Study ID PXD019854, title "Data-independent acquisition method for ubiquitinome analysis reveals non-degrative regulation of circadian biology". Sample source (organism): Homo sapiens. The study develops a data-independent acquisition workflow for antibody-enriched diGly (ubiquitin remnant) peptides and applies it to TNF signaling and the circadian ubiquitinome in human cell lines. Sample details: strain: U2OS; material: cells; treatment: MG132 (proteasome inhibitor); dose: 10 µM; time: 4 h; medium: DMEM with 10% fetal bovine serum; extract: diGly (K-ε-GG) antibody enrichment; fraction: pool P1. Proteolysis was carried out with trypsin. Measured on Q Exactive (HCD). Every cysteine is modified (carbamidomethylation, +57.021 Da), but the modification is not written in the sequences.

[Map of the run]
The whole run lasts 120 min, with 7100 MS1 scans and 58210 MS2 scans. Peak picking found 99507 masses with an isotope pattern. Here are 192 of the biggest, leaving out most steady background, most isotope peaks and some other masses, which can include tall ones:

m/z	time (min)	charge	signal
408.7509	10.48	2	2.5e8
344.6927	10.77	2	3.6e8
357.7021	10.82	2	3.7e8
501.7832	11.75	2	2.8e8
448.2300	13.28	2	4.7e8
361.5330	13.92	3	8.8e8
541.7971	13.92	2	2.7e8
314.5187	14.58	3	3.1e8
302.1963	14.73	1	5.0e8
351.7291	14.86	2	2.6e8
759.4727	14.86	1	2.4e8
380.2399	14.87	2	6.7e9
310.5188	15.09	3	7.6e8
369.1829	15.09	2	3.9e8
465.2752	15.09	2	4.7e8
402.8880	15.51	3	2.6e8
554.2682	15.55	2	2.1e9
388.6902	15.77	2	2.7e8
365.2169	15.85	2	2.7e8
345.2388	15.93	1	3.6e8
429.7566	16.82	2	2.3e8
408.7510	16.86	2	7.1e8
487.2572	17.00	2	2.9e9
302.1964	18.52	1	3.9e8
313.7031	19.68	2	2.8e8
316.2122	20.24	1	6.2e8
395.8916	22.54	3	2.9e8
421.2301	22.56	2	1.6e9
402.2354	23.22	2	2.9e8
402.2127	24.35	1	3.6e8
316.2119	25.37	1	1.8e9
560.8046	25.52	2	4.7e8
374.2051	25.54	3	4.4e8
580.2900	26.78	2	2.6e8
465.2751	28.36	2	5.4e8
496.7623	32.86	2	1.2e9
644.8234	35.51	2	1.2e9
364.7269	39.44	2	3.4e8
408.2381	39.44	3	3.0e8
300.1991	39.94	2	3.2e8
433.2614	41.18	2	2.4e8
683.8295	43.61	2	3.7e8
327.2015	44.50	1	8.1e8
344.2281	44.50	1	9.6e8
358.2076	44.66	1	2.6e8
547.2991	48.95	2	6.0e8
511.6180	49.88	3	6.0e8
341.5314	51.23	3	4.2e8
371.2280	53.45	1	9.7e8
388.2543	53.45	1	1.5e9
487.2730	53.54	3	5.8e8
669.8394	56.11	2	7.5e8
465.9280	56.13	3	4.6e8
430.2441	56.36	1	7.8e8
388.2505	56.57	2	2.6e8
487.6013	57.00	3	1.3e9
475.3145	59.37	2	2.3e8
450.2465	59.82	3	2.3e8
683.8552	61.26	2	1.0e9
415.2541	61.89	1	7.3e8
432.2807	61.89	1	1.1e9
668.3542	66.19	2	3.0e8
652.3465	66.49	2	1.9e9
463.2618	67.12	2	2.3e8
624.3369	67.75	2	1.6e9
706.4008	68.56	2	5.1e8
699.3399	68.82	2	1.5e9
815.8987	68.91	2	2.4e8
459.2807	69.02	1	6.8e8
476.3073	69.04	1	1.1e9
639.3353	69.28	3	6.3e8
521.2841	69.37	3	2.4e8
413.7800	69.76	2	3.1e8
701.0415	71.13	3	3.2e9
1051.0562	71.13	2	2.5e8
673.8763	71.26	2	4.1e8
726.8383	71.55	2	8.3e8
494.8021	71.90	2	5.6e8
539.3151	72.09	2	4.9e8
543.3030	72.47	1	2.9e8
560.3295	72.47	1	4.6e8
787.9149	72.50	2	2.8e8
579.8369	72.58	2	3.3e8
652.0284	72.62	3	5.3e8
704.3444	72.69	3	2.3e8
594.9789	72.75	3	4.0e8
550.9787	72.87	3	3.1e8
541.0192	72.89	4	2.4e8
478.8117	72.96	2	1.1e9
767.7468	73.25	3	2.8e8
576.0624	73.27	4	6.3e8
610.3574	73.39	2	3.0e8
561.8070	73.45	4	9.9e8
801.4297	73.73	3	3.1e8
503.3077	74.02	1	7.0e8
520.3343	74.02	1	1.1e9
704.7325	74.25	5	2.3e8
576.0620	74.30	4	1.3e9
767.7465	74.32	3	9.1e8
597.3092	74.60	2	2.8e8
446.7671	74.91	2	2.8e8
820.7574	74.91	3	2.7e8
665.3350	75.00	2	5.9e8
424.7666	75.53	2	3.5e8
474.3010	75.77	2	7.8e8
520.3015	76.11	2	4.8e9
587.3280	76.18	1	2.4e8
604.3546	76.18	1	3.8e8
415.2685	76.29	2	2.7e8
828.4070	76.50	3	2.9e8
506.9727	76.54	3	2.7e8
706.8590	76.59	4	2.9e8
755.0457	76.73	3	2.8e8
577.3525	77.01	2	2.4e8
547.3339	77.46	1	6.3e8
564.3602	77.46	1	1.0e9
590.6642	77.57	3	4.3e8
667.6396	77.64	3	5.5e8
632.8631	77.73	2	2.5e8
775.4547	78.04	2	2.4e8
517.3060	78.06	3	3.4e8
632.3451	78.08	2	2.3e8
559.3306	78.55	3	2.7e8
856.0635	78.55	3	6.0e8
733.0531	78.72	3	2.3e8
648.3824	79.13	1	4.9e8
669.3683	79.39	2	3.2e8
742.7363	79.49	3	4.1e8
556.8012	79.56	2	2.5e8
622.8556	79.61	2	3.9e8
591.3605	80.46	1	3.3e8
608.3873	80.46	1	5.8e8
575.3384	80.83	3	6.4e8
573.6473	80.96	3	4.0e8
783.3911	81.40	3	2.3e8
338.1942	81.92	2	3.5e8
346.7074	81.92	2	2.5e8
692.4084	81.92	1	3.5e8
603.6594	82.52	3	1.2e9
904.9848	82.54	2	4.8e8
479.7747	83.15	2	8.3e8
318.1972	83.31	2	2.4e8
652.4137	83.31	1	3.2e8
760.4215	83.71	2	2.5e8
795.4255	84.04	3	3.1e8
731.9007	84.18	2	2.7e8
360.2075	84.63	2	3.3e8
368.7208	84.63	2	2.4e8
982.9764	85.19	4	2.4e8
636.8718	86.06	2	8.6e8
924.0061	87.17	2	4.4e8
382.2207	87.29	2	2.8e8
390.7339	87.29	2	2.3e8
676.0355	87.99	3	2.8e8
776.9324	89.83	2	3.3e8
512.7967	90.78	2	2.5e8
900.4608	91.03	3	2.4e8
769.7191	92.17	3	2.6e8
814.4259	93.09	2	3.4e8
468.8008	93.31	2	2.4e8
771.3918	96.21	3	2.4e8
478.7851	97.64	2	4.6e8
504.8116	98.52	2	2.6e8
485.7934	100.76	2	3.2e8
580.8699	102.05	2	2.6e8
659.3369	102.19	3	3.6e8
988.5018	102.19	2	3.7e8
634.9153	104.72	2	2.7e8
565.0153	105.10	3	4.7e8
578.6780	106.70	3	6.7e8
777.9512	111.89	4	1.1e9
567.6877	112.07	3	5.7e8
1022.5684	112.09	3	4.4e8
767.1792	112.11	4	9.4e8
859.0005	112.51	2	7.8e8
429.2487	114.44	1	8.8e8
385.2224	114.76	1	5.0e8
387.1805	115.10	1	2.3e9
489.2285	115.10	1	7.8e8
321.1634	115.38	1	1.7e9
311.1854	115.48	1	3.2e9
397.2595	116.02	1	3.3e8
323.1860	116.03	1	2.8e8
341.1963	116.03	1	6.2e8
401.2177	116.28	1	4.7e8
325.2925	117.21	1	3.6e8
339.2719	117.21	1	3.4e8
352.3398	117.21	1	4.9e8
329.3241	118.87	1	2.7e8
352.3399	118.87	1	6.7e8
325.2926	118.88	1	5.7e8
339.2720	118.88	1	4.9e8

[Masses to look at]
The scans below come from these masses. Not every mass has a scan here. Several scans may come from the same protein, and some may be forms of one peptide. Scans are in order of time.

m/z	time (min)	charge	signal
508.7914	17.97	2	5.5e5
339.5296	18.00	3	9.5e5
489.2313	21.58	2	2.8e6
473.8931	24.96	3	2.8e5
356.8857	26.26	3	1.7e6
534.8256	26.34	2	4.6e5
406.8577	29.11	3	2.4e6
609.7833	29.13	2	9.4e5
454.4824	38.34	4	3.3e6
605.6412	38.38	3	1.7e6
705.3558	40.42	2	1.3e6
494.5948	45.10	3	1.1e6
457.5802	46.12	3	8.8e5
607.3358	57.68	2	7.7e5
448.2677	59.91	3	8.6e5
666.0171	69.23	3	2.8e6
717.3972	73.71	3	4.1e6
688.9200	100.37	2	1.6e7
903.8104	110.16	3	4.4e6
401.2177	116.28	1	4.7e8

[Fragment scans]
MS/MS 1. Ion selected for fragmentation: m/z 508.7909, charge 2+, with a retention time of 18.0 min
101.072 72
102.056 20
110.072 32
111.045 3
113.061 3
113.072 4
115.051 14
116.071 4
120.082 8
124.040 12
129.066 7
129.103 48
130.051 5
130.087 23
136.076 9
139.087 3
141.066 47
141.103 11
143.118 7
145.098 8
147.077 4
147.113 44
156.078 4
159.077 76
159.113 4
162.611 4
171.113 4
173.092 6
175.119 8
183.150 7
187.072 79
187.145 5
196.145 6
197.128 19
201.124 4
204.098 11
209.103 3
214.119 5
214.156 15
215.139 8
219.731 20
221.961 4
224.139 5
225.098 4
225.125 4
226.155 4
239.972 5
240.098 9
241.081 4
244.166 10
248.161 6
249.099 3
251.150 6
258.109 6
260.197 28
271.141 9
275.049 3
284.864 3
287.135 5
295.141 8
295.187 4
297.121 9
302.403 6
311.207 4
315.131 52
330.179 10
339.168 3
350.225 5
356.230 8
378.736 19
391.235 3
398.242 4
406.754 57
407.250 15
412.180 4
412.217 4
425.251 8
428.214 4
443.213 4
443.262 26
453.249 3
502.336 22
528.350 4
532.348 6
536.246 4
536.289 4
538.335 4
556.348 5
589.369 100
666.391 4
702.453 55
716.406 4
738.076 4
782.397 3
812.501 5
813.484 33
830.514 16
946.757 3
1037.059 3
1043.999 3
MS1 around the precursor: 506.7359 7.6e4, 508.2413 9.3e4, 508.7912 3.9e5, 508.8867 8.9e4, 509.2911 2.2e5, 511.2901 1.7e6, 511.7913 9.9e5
Top hit: GEQISK(gg)LK, almost certain
From: Centrosomal protein CEP57L1 (CEP57L1, Q8IYX8)
Peak assignments: 147.113 y1, 260.197 y2, 502.336 y3, 589.369 y4, 295.187 y4²⁺, 702.453 y5, 830.514 y6, 187.072 b2, 315.131 b3, 428.214 b4, 129.103 y1-H2O, 130.087 y1-NH3, 812.501 y6-H2O, 813.484 y6-NH3, 406.754 y6-H2O²⁺, 407.250 y6-NH3²⁺, 297.121 b3-H2O, 159.077 a2, 287.135 a3, 201.124 int IS, 240.098 int EQ-H2O, 258.109 int EQ, 330.179 int SK(gg), 356.230 int K(gg)L, 425.251 int ISK(gg)-H2O, 443.262 int ISK(gg), 556.348 int ISK(gg)L, 101.072 Imm-Q, 102.056 Imm-E

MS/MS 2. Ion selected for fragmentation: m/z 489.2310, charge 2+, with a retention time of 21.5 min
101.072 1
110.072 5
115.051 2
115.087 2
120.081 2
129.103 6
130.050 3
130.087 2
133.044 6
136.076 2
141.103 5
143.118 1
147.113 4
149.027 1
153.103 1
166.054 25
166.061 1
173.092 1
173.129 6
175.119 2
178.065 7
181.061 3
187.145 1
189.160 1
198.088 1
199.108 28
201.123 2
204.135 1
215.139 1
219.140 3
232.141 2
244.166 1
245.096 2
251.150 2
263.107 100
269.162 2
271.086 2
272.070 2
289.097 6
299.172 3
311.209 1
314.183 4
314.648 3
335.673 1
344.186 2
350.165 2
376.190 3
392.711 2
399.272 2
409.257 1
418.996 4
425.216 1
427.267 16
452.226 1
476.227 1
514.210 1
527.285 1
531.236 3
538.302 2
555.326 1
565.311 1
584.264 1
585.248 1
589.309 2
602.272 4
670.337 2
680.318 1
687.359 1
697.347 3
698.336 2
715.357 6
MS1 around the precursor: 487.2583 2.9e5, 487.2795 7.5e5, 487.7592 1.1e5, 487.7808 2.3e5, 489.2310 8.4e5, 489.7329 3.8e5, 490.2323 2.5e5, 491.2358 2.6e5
Top hit: CQK(gg)ALPM(ox), almost certain
From: Nonsense-mediated mRNA decay factor SMG8 (SMG8, Q8ND04)
Peak assignments: 166.054 y1, 263.107 y2, 376.190 y3, 289.097 b2, 531.236 b3, 602.272 b4, 715.357 b5, 199.108 y2-CH4SO, 245.096 y2-H2O, 271.086 b2-H2O, 272.070 b2-NH3, 514.210 b3-NH3, 584.264 b4-H2O, 585.248 b4-NH3, 697.347 b5-H2O, 698.336 b5-NH3, 133.044 a1, 687.359 a5, 314.183 int K(gg)A, 427.267 int K(gg)AL, 555.326 int QK(gg)AL, 101.072 Imm-Q

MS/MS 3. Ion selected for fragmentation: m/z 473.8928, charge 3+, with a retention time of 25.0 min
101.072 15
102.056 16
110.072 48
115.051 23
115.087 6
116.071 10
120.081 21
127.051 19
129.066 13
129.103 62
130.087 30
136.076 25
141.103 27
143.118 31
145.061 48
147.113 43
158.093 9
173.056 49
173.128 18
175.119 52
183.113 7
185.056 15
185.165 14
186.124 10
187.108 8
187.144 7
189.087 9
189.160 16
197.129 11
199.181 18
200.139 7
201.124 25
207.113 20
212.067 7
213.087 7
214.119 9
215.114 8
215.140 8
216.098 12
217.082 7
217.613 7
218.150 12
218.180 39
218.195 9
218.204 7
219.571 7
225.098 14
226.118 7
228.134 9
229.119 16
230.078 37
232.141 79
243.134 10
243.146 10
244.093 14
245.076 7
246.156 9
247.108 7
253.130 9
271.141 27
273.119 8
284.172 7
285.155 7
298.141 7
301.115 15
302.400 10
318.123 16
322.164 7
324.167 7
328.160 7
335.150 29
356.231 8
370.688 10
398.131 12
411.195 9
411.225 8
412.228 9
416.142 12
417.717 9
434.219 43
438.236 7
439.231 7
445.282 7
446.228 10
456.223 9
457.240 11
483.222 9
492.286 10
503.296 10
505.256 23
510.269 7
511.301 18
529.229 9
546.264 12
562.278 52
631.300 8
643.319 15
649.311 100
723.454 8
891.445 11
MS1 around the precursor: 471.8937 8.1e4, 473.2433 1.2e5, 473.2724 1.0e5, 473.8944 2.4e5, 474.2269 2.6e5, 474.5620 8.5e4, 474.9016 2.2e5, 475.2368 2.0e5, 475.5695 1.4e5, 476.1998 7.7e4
Top hit: DGGADLK(gg)SGAVCR, almost certain
From: Zinc finger translocation-associated protein (ZFTA, C9JLR9)
Peak assignments: 175.119 y1, 335.150 y2, 434.219 y3, 217.613 y3²⁺, 505.256 y4, 253.130 y4²⁺, 562.278 y5, 649.311 y6, 891.445 y7, 446.228 y7²⁺, 173.056 b2, 230.078 b3, 301.115 b4, 416.142 b5, 529.229 b6, 158.093 y1-NH3, 318.123 y2-NH3, 631.300 y6-H2O, 212.067 b3-H2O, 398.131 b5-H2O, 145.061 a2, 273.119 a4, 216.098 int SGA, 228.134 int GAV, 244.093 int GAD

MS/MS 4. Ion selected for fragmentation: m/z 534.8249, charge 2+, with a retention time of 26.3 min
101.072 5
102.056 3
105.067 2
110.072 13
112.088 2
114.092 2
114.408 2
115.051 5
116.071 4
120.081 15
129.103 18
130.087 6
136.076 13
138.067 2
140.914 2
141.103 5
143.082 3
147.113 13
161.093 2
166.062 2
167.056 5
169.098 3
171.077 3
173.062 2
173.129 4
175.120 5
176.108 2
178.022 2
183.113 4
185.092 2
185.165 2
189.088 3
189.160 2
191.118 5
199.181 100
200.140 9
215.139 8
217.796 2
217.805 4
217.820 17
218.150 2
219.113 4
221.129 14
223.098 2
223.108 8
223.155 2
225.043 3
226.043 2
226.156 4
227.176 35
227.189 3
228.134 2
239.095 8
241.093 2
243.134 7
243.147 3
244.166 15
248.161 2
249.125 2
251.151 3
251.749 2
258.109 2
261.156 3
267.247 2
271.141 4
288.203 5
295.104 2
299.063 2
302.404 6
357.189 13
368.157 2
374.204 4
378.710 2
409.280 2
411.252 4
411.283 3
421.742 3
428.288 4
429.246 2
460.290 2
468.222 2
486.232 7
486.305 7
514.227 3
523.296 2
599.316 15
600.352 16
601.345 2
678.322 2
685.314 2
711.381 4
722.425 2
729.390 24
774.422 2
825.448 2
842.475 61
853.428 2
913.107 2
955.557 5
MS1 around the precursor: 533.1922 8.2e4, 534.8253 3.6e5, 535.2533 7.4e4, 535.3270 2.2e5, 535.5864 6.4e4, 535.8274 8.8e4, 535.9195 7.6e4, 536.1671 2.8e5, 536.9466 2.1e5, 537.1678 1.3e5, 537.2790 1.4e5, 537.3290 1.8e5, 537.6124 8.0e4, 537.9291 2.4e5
Top hit: IIIENK(gg)PK, almost certain
From: DNA topoisomerase 2-alpha (TOP2A, P11388)
Peak assignments: 147.113 y1, 244.166 y2, 486.305 y3, 600.352 y4, 729.390 y5, 842.475 y6, 421.742 y6²⁺, 955.557 y7, 227.176 b2, 129.103 y1-H2O, 130.087 y1-NH3, 226.156 y2-H2O, 711.381 y5-H2O, 825.448 y6-NH3, 199.181 a2, 215.139 int IE-CO, 243.134 int IE, 357.189 int NK(gg), 468.222 int ENK(gg)-H2O, 486.232 int ENK(gg), 599.316 int IENK(gg), 102.056 Imm-E

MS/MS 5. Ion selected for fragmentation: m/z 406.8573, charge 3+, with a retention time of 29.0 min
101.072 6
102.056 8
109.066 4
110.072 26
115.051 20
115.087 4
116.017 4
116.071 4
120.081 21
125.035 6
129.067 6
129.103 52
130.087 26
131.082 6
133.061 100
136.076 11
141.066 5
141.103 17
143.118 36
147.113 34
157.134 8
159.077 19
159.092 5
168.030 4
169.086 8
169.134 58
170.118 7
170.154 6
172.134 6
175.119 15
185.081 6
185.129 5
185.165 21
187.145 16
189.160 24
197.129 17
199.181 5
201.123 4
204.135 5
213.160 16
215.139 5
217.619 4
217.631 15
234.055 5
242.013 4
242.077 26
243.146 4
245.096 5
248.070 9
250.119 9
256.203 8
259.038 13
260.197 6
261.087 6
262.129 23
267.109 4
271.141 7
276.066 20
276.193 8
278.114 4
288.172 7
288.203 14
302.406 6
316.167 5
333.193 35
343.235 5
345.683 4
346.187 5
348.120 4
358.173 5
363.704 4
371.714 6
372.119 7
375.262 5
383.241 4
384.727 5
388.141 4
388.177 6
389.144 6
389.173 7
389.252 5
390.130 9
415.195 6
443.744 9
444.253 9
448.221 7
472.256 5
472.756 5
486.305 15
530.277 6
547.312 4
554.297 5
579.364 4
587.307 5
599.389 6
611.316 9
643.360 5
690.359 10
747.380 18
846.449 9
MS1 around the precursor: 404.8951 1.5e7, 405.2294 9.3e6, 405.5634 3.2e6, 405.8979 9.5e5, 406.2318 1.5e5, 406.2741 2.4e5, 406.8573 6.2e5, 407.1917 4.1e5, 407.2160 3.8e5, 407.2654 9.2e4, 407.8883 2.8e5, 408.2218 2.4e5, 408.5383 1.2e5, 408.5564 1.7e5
Top hit: DCPVGK(gg)DWK, almost certain
From: Nonsense-mediated mRNA decay factor SMG8 (SMG8, Q8ND04)
Peak assignments: 147.113 y1, 333.193 y2, 448.221 y3, 690.359 y4, 345.683 y4²⁺, 747.380 y5, 846.449 y6, 472.256 y7²⁺, 276.066 b2, 129.103 y1-H2O, 130.087 y1-NH3, 316.167 y2-NH3, 248.070 a2, 159.092 Imm-W, 472.756 y7²⁺ iso1

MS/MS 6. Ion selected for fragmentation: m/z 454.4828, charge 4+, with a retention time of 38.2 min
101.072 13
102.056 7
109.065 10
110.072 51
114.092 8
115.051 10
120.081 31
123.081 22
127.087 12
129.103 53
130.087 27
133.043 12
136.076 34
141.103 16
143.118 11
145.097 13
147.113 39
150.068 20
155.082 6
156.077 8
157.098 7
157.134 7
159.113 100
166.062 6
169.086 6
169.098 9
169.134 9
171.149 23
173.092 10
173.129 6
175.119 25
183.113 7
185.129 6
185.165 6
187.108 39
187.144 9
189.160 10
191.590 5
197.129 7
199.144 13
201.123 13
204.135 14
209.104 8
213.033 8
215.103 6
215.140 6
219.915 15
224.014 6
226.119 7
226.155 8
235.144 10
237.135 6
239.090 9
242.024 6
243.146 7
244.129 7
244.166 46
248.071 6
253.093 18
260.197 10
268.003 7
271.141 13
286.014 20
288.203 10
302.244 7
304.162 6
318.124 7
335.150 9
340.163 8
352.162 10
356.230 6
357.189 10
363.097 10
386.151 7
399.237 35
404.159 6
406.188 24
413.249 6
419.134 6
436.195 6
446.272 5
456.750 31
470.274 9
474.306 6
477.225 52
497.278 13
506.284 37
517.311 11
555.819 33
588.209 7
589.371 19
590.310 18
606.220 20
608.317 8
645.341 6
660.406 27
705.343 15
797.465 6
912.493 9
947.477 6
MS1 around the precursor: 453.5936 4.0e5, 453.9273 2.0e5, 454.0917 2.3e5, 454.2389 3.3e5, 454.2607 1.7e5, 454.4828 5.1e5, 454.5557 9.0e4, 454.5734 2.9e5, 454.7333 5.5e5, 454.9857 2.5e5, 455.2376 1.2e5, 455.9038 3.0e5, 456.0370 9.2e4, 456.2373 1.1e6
Top hit: VGSCSDVVVDHASK(gg)LK, almost certain
From: Beta-1,4 N-acetylgalactosaminyltransferase 1 (B4GALNT1, Q00973)
Peak assignments: 147.113 y1, 260.197 y2, 589.371 y4, 197.129 y4³⁺, 660.406 y5, 797.465 y6, 399.237 y6²⁺, 912.493 y7, 456.750 y7²⁺, 506.284 y8²⁺, 555.819 y9²⁺, 157.098 b2, 244.129 b3, 404.159 b4, 606.220 b6, 130.087 y1-NH3, 497.278 y8-H2O²⁺, 226.119 b3-H2O, 386.151 b4-H2O, 588.209 b6-H2O, 129.103 a2, 352.162 int VDH, 363.097 int CSD, 110.072 Imm-H, 133.043 Imm-C(cam)

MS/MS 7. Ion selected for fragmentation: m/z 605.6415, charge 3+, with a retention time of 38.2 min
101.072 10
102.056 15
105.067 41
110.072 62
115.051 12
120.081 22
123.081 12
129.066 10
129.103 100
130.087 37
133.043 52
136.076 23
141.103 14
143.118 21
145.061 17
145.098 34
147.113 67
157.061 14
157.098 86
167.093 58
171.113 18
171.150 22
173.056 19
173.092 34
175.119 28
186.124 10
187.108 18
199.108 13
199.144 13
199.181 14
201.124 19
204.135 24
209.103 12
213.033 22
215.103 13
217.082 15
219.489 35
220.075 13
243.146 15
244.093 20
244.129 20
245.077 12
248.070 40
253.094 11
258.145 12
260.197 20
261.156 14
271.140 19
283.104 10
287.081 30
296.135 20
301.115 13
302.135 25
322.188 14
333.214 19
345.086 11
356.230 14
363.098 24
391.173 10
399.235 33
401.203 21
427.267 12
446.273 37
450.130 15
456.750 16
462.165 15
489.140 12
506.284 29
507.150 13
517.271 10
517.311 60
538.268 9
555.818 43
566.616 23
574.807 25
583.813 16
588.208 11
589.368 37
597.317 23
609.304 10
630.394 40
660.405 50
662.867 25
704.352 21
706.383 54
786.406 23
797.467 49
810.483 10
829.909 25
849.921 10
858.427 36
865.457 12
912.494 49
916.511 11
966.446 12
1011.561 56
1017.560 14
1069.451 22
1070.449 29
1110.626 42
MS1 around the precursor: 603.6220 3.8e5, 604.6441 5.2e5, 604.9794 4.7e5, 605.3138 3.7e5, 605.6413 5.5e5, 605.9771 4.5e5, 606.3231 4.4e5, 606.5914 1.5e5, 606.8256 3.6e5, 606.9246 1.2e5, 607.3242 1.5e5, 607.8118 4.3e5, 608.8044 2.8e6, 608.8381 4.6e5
The same neutral mass as scan 6, in a different charge state and at about the same time. Recurring here: scan 6's y4, y5, y6, y6²⁺, y7, y7²⁺, y8²⁺ and y9²⁺.
Top hit: VGSCSDVVVDHASK(gg)LK, almost certain
From: Beta-1,4 N-acetylgalactosaminyltransferase 1 (B4GALNT1, Q00973)
Peak assignments: 147.113 y1, 260.197 y2, 589.368 y4, 660.405 y5, 797.467 y6, 399.235 y6²⁺, 912.494 y7, 456.750 y7²⁺, 1011.561 y8, 506.284 y8²⁺, 1110.626 y9, 555.818 y9²⁺, 662.867 y11²⁺, 706.383 y12²⁺, 786.406 y13²⁺, 829.909 y14²⁺, 858.427 y15²⁺, 157.098 b2, 244.129 b3, 130.087 y1-NH3, 588.208 b6-H2O, 129.103 a2, 145.061 int GS, 171.150 int VV-CO, 187.108 int DV-CO, 199.144 int VV, 209.103 int HA, 215.103 int DV, 220.075 int SC-CO, 248.070 int SC, 253.094 int DH, 296.135 int HAS, 302.135 int SDV, 345.086 int CSD-H2O, 356.230 int K(gg)L, 363.098 int CSD, 401.203 int SDVV, 450.130 int SCSD, 462.165 int CSDV, 110.072 Imm-H, 133.043 Imm-C(cam)

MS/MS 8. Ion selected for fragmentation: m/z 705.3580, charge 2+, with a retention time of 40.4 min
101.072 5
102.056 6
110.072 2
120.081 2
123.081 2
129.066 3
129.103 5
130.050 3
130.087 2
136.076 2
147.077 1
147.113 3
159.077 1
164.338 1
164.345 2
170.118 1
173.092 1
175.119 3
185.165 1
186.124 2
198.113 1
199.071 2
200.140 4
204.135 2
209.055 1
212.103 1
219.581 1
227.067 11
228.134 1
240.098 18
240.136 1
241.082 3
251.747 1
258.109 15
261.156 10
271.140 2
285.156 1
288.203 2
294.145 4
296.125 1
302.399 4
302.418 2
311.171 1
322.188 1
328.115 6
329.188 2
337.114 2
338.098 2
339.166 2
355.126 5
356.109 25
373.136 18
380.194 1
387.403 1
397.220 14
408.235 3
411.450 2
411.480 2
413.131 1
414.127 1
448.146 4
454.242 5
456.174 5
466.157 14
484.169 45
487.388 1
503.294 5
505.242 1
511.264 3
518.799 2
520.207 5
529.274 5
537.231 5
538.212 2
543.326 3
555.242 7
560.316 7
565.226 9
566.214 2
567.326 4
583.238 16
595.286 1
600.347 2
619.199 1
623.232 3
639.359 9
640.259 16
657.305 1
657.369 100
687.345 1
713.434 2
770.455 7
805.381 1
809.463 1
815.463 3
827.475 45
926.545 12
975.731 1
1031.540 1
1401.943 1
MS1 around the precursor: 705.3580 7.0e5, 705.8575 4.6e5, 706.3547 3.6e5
Top hit: (pyro)-QDEQVGLPGK(gg)GGK, almost certain
From: DNA topoisomerase 2-alpha (TOP2A, P11388)
Peak assignments: 147.113 y1, 204.135 y2, 261.156 y3, 503.294 y4, 560.316 y5, 657.369 y6, 329.188 y6²⁺, 770.455 y7, 827.475 y8, 926.545 y9, 227.067 b2, 356.109 b3, 484.169 b4, 583.238 b5, 640.259 b6, 129.103 y1-H2O, 130.087 y1-NH3, 186.124 y2-H2O, 209.055 b2-H2O, 338.098 b3-H2O, 466.157 b4-H2O, 565.226 b5-H2O, 566.214 b5-NH3, 623.232 b6-NH3, 199.071 a2, 328.115 a3, 456.174 a4, 555.242 a5, 200.140 int QV-CO, 228.134 int QV, 240.098 int EQ-H2O, 258.109 int EQ, 285.156 int QVG, 355.126 int DEQ-H2O, 373.136 int DEQ, 397.220 int PGK(gg), 454.242 int PGK(gg)G, 511.264 int PGK(gg)GG, 101.072 Imm-Q, 102.056 Imm-E

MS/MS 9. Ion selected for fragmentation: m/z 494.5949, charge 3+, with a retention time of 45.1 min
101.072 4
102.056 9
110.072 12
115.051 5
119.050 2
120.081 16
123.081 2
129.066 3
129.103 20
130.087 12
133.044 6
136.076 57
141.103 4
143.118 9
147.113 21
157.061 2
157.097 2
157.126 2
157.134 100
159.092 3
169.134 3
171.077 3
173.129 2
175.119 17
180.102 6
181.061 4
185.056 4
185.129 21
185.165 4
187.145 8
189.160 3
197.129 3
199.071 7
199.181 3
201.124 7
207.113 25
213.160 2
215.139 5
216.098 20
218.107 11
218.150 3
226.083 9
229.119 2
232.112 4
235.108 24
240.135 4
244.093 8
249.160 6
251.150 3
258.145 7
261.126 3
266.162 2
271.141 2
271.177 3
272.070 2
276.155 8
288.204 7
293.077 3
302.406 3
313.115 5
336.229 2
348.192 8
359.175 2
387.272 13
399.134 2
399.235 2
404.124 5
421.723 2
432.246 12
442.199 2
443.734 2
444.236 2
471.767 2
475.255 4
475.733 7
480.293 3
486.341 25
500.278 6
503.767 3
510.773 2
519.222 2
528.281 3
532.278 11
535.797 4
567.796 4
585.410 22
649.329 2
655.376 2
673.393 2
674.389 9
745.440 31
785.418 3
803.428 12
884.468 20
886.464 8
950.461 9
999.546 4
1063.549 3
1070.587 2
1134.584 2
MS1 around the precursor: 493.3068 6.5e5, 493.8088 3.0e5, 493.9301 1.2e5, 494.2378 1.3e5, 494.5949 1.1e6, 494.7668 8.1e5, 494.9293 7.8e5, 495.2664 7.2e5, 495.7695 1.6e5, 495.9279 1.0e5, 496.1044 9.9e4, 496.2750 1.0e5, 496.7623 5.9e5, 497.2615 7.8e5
Top hit: ALYALM(ox)EK(gg)GVEK, almost certain
From: OTU domain-containing protein 7B (OTUD7B, Q6GQQ9)
Peak assignments: 147.113 y1, 276.155 y2, 432.246 y4, 674.389 y5, 803.428 y6, 950.461 y7, 475.733 y7²⁺, 1063.549 y8, 532.278 y8²⁺, 1134.584 y9, 567.796 y9²⁺, 649.329 y10²⁺, 185.129 b2, 348.192 b3, 129.103 y1-H2O, 130.087 y1-NH3, 258.145 y2-H2O, 785.418 y6-H2O, 886.464 y7-CH4SO, 443.734 y7-CH4SO²⁺, 999.546 y8-CH4SO, 500.278 y8-CH4SO²⁺, 1070.587 y9-CH4SO, 535.797 y9-CH4SO²⁺, 157.134 a2, 399.235 int K(gg)GV, 519.222 int M(ox)EK(gg), 528.281 int EK(gg)GV, 102.056 Imm-E, 136.076 Imm-Y, 444.236 y7-CH4SO²⁺ iso1
Another precursor seems to contribute: NECVVVIR [z=2] - 175.119 y1, 244.093 b2, 288.204 y2, 387.272 y3, 404.124 b3, 486.341 y4, 585.410 y5, 745.440 y6

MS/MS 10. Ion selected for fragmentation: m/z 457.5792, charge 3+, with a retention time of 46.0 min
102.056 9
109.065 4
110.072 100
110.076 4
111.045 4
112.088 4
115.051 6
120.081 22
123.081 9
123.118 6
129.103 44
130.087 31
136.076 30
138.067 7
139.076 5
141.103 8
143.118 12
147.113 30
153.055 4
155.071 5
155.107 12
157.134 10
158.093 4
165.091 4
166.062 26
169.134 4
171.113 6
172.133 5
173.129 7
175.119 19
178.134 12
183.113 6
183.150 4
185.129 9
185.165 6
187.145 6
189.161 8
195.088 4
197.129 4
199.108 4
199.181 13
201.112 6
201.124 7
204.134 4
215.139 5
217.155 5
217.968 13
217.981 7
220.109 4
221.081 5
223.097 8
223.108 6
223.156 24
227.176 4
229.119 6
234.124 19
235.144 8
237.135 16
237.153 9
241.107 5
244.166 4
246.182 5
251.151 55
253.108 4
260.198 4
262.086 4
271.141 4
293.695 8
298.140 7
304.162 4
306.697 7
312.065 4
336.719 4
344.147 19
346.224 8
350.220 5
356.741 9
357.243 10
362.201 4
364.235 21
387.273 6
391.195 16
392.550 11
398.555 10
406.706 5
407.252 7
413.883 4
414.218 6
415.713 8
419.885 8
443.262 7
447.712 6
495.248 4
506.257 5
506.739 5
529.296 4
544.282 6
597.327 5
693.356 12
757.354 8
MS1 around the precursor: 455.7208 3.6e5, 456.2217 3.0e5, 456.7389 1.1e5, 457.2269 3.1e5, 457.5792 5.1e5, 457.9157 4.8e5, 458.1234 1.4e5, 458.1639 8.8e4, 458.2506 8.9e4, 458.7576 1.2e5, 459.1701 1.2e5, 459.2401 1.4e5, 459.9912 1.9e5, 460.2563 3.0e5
Top hit: LHLLHSYM(ox)NVK, almost certain
From: OTU domain-containing protein 7B (OTUD7B, Q6GQQ9)
Peak assignments: 147.113 y1, 246.182 y2, 757.354 y6, 447.712 y7²⁺, 419.885 y10³⁺, 251.151 b2, 364.235 b3, 506.257 b8²⁺, 129.103 y1-H2O, 130.087 y1-NH3, 443.262 y4-CH4SO, 693.356 y6-CH4SO, 415.713 y7-CH4SO²⁺, 495.248 y8-H2O²⁺, 346.224 b3-H2O, 223.156 a2, 110.072 Imm-H, 136.076 Imm-Y

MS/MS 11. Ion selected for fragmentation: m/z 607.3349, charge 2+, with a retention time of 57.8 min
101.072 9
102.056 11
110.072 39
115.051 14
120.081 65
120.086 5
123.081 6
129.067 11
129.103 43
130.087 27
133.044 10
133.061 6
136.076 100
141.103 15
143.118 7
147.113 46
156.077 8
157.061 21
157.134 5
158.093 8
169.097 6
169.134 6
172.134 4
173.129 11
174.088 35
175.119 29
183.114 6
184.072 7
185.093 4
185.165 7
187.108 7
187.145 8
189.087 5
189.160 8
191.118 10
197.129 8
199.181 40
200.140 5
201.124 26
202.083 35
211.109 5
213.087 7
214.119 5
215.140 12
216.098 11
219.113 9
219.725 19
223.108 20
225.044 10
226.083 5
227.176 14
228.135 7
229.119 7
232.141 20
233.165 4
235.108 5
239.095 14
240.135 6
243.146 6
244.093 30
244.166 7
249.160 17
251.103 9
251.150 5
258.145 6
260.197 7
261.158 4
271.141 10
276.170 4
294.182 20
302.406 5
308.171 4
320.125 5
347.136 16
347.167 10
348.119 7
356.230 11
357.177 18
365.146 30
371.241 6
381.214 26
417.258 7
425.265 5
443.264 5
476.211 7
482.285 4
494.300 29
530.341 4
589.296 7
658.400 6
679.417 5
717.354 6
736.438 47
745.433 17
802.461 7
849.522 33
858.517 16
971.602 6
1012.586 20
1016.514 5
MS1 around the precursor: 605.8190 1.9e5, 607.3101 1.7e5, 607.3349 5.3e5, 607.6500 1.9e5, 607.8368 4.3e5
Top hit: NSYIK(gg)LSFK, almost certain
From: Vacuolar protein-sorting-associated protein 36 (VPS36, Q86VN1)
Peak assignments: 147.113 y1, 294.182 y2, 381.214 y3, 494.300 y4, 736.438 y5, 849.522 y6, 425.265 y6²⁺, 1012.586 y7, 202.083 b2, 365.146 b3, 129.103 y1-H2O, 130.087 y1-NH3, 276.170 y2-H2O, 184.072 b2-H2O, 347.136 b3-H2O, 348.119 b3-NH3, 174.088 a2, 443.264 int K(gg)LS, 120.081 Imm-F, 136.076 Imm-Y

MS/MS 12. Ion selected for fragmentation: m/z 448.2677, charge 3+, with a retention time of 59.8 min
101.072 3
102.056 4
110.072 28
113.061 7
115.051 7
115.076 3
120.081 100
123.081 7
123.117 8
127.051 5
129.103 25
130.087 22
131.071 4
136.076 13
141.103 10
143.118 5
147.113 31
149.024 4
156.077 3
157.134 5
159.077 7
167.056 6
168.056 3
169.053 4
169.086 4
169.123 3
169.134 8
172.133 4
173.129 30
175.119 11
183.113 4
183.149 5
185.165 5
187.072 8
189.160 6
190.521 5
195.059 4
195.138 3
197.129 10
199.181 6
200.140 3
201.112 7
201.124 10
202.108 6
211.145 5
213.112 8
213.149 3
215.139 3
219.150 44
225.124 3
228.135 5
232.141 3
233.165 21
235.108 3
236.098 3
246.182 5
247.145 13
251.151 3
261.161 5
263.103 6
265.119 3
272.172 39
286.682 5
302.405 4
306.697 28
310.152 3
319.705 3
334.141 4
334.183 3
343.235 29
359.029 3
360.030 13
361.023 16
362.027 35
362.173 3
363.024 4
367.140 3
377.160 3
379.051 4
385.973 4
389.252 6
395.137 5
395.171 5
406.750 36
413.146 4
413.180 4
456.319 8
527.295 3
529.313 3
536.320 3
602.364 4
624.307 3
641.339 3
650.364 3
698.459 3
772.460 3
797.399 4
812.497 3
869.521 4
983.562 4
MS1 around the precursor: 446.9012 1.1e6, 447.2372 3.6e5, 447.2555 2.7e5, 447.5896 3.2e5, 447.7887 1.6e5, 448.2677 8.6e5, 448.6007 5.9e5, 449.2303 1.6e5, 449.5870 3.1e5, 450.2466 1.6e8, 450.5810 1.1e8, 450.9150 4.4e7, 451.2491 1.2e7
Top hit: VFLNGNK(gg)LPVK, almost certain
From: DNA topoisomerase 2-alpha (TOP2A, P11388)
Peak assignments: 147.113 y1, 246.182 y2, 343.235 y3, 456.319 y4, 698.459 y5, 812.497 y6, 406.750 y6²⁺, 869.521 y7, 983.562 y8, 247.145 b2, 129.103 y1-H2O, 130.087 y1-NH3, 219.150 a2, 527.295 int GNK(gg)L, 120.081 Imm-F

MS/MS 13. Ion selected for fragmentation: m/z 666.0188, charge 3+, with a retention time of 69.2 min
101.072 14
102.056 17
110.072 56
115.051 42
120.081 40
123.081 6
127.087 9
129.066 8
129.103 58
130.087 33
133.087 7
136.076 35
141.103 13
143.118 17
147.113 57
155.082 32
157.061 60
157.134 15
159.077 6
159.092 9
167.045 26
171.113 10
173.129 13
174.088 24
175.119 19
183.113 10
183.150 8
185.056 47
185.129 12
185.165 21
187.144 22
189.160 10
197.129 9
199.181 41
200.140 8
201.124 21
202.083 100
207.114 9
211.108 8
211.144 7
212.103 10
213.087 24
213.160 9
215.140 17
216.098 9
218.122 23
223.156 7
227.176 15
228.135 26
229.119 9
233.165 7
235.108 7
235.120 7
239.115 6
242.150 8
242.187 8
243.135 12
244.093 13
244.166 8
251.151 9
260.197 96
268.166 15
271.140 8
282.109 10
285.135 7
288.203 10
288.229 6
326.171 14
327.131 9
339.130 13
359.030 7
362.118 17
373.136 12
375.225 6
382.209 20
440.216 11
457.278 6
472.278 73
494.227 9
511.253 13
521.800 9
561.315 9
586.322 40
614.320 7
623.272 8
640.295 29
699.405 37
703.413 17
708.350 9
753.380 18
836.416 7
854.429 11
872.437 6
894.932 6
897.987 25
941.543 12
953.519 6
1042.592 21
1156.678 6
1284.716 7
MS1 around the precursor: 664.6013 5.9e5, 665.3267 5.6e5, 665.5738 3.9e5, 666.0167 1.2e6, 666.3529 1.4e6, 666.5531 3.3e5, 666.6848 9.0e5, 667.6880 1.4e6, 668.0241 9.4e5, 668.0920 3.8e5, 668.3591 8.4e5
Top hit: SNPGLNEEITK(gg)LNPDIK, almost certain
From: DNA repair and recombination protein RAD54B (RAD54B, Q9Y620)
Peak assignments: 147.113 y1, 260.197 y2, 375.225 y3, 472.278 y4, 586.322 y5, 699.405 y6, 941.543 y7, 1042.592 y8, 521.800 y8²⁺, 1284.716 y10, 897.987 y15²⁺, 202.083 b2, 129.103 y1-H2O, 130.087 y1-NH3, 242.187 y2-H2O, 185.056 b2-NH3, 282.109 b3-NH3, 339.130 b4-NH3, 174.088 a2, 271.140 a3, 268.166 int PGL, 326.171 int PDI, 327.131 int NPD, 373.136 int NEE, 382.209 int NPGL, 440.216 int LNPD, 457.278 int ITK(gg), 511.253 int PGLNE, 640.295 int PGLNEE, 102.056 Imm-E

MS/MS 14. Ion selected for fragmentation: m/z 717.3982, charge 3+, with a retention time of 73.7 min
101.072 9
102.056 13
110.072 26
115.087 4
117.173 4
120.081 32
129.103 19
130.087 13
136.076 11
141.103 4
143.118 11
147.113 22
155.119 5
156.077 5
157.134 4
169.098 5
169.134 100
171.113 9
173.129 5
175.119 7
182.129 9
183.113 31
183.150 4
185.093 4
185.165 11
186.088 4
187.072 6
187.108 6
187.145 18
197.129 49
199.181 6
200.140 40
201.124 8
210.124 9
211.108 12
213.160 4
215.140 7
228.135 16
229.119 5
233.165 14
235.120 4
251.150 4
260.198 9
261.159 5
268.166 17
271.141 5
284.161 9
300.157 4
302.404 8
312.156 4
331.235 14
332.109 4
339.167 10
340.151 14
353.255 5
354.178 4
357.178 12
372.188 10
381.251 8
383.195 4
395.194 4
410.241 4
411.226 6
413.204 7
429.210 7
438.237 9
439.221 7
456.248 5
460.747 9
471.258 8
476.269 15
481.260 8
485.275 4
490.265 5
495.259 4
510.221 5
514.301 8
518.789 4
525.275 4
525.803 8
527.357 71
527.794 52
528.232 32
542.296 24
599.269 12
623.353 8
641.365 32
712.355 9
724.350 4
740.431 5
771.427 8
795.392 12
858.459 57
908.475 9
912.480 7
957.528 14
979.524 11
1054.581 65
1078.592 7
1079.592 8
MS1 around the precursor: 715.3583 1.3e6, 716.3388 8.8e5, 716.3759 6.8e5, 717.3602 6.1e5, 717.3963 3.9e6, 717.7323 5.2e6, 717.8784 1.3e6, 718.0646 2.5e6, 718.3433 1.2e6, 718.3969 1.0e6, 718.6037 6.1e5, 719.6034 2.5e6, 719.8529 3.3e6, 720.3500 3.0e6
Top hit: QVEVK(gg)EGLVPVSEDPVAIK, almost certain
From: Ubiquitin carboxyl-terminal hydrolase 10 (USP10, Q14694)
Peak assignments: 147.113 y1, 260.198 y2, 331.235 y3, 527.357 y5, 771.427 y7, 858.459 y8, 957.528 y9, 1054.581 y10, 527.794 y10²⁺, 228.135 b2, 357.178 b3, 456.248 b4, 129.103 y1-H2O, 130.087 y1-NH3, 518.789 y10-H2O²⁺, 210.124 b2-H2O, 211.108 b2-NH3, 339.167 b3-H2O, 340.151 b3-NH3, 438.237 b4-H2O, 439.221 b4-NH3, 979.524 b8-H2O, 490.265 b8-H2O²⁺, 1078.592 b9-H2O, 101.072 a1, 200.140 a2, 268.166 int PVA, 284.161 int PVS, 300.157 int EGL, 312.156 int DPV, 332.109 int SED, 381.251 int PVAI, 383.195 int DPVA, 413.204 int PVSE, 429.210 int K(gg)EG, 471.258 int EVK(gg), 528.232 int PVSED, 542.296 int K(gg)EGL, 102.056 Imm-E, 1079.592 b9-H2O iso1

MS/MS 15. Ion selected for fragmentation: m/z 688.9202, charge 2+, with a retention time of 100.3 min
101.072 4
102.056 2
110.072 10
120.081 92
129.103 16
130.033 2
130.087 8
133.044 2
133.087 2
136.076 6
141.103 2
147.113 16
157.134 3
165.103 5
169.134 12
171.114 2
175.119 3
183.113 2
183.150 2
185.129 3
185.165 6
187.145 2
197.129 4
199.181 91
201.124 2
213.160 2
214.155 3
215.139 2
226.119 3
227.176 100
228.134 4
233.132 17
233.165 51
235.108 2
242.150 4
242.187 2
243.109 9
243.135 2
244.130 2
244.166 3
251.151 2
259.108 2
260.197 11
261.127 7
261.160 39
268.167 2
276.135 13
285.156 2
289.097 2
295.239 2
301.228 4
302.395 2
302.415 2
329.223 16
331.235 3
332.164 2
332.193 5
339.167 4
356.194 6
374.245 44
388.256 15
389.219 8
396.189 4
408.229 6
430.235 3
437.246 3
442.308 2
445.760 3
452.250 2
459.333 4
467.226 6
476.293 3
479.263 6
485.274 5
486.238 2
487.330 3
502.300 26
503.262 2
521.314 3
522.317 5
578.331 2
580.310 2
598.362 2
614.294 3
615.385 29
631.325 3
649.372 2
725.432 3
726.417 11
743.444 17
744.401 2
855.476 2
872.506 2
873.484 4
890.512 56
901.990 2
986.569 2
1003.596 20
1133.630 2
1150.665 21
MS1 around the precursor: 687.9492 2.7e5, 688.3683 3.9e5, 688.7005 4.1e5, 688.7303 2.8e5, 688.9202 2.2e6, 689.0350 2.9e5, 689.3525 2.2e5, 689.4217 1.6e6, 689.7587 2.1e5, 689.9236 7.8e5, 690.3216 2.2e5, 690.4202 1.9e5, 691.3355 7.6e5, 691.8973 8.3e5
Top hit: LLFLFQLNGALK, almost certain
From: Nonsense-mediated mRNA decay factor SMG8 (SMG8, Q8ND04)
Peak assignments: 147.113 y1, 260.197 y2, 331.235 y3, 388.256 y4, 502.300 y5, 615.385 y6, 743.444 y7, 890.512 y8, 445.760 y8²⁺, 1003.596 y9, 1150.665 y10, 227.176 b2, 374.245 b3, 487.330 b4, 129.103 y1-H2O, 130.087 y1-NH3, 242.187 y2-H2O, 485.274 y5-NH3, 598.362 y6-NH3, 726.417 y7-NH3, 873.484 y8-NH3, 437.246 y8-NH3²⁺, 986.569 y9-NH3, 1133.630 y10-NH3, 199.181 a2, 459.333 a4, 157.134 int AL-CO, 185.129 int AL, 214.155 int QL-CO, 228.134 int LN, 233.165 int LF-CO, 242.150 int QL, 243.109 int NGA, 261.160 int LF, 276.135 int FQ, 285.156 int LNG, 356.194 int QLN, 389.219 int LFQ, 408.229 int FLF, 503.262 int FQLN, 521.314 int LFLF, 101.072 Imm-Q, 120.081 Imm-F
Another precursor seems to contribute: M(ox)LAEDELRDAVLLVFANK [z=3] - 261.127 b2, 332.164 b3, 332.193 y3, 479.263 y4, 578.331 y5

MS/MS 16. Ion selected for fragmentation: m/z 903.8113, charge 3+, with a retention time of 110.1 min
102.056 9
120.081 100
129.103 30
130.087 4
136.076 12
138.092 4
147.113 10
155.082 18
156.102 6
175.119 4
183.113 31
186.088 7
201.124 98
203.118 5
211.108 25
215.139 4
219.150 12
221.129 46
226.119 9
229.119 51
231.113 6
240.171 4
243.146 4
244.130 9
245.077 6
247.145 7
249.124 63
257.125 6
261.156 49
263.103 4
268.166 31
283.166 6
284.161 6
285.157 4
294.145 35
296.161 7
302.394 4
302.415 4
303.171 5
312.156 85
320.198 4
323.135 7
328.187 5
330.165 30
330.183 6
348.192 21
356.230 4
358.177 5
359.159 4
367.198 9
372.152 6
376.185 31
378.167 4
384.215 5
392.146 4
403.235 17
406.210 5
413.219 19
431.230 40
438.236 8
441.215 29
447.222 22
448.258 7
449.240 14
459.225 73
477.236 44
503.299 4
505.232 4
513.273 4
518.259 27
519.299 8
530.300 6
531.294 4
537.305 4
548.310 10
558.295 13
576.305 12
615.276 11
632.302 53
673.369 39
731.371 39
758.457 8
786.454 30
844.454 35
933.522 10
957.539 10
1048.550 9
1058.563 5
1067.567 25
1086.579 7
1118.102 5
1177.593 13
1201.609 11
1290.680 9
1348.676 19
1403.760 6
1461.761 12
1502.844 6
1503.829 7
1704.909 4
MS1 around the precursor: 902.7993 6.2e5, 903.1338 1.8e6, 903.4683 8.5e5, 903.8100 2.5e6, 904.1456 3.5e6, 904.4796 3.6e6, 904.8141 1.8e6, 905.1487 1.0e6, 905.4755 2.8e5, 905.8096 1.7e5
Top hit: EVTFVPGLYK(gg)IFDEILVNAADNK, almost certain
From: DNA topoisomerase 2-alpha (TOP2A, P11388) (or a close relative)
Peak assignments: 147.113 y1, 261.156 y2, 376.185 y3, 447.222 y4, 518.259 y5, 632.302 y6, 731.371 y7, 844.454 y8, 957.539 y9, 1086.579 y10, 1201.609 y11, 1348.676 y12, 1461.761 y13, 1067.567 y18²⁺, 229.119 b2, 330.165 b3, 477.236 b4, 576.305 b5, 129.103 y1-H2O, 130.087 y1-NH3, 243.146 y2-H2O, 244.130 y2-NH3, 358.177 y3-H2O, 359.159 y3-NH3, 615.276 y6-NH3, 1058.563 y18-H2O²⁺, 211.108 b2-H2O, 312.156 b3-H2O, 459.225 b4-H2O, 558.295 b5-H2O, 102.056 a1, 201.124 a2, 449.240 a4, 548.310 a5, 155.082 int PG, 186.088 int NA, 219.150 int FV-CO, 221.129 int TF-CO, 231.113 int TF-H2O, 245.077 int DE, 247.145 int FV, 249.124 int TF, 257.125 int NAA, 263.103 int FD, 268.166 int PGL, 285.157 int VNA, 330.183 int VTF-H2O, 348.192 int VTF, 356.230 int K(gg)I, 372.152 int NAAD, 392.146 int FDE, 406.210 int YK(gg), 431.230 int PGLY, 503.299 int K(gg)IF, 505.232 int IFDE, 673.369 int PGLYK(gg), 786.454 int PGLYK(gg)I, 120.081 Imm-F, 136.076 Imm-Y

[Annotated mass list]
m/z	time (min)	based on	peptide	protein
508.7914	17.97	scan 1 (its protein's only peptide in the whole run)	GEQISK(gg)LK	CEP57L1 (rests on one peptide)
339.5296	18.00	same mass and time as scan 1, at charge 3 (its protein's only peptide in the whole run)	GEQISK(gg)LK	CEP57L1 (rests on one peptide)
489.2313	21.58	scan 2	CQK(gg)ALPM(ox)	SMG8
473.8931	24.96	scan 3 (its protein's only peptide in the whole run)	DGGADLK(gg)SGAVCR	ZFTA (rests on one peptide)
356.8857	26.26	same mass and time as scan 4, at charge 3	IIIENK(gg)PK	TOP2A
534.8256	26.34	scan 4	IIIENK(gg)PK	TOP2A
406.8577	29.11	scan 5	DCPVGK(gg)DWK	SMG8
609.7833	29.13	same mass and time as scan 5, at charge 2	DCPVGK(gg)DWK	SMG8
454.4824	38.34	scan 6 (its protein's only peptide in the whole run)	VGSCSDVVVDHASK(gg)LK	B4GALNT1 (rests on one peptide)
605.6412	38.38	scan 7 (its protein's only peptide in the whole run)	VGSCSDVVVDHASK(gg)LK	B4GALNT1 (rests on one peptide)
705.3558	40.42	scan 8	(pyro)-QDEQVGLPGK(gg)GGK	TOP2A
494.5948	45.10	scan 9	ALYALM(ox)EK(gg)GVEK	OTUD7B
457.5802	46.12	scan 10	LHLLHSYM(ox)NVK	OTUD7B
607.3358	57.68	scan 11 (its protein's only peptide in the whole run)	NSYIK(gg)LSFK	VPS36 (rests on one peptide)
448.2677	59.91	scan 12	VFLNGNK(gg)LPVK	TOP2A
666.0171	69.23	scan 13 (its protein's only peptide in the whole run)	SNPGLNEEITK(gg)LNPDIK	RAD54B (rests on one peptide)
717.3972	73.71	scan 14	QVEVK(gg)EGLVPVSEDPVAIK	USP10
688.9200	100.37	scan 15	LLFLFQLNGALK	SMG8
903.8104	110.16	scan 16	EVTFVPGLYK(gg)IFDEILVNAADNK	TOP2A (or a close relative)
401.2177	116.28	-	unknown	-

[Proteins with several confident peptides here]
- Scans 2, 5 and 15: 3 peptides of Nonsense-mediated mRNA decay factor SMG8 (SMG8, Q8ND04). These scans cover residues 247-255, 265-276 and 500-506 of its 991 residues.
- Scans 4, 8, 12 and 16: 4 peptides of DNA topoisomerase 2-alpha (TOP2A, P11388). These scans cover residues 74-96, 255-265, 1063-1070 and 1187-1199 of its 1531 residues. 1 of the peptides could also come from a close relative.
- Scans 9 and 10: 2 peptides of OTU domain-containing protein 7B (OTUD7B, Q6GQQ9). These scans cover residues 216-227 and 422-432 of its 843 residues.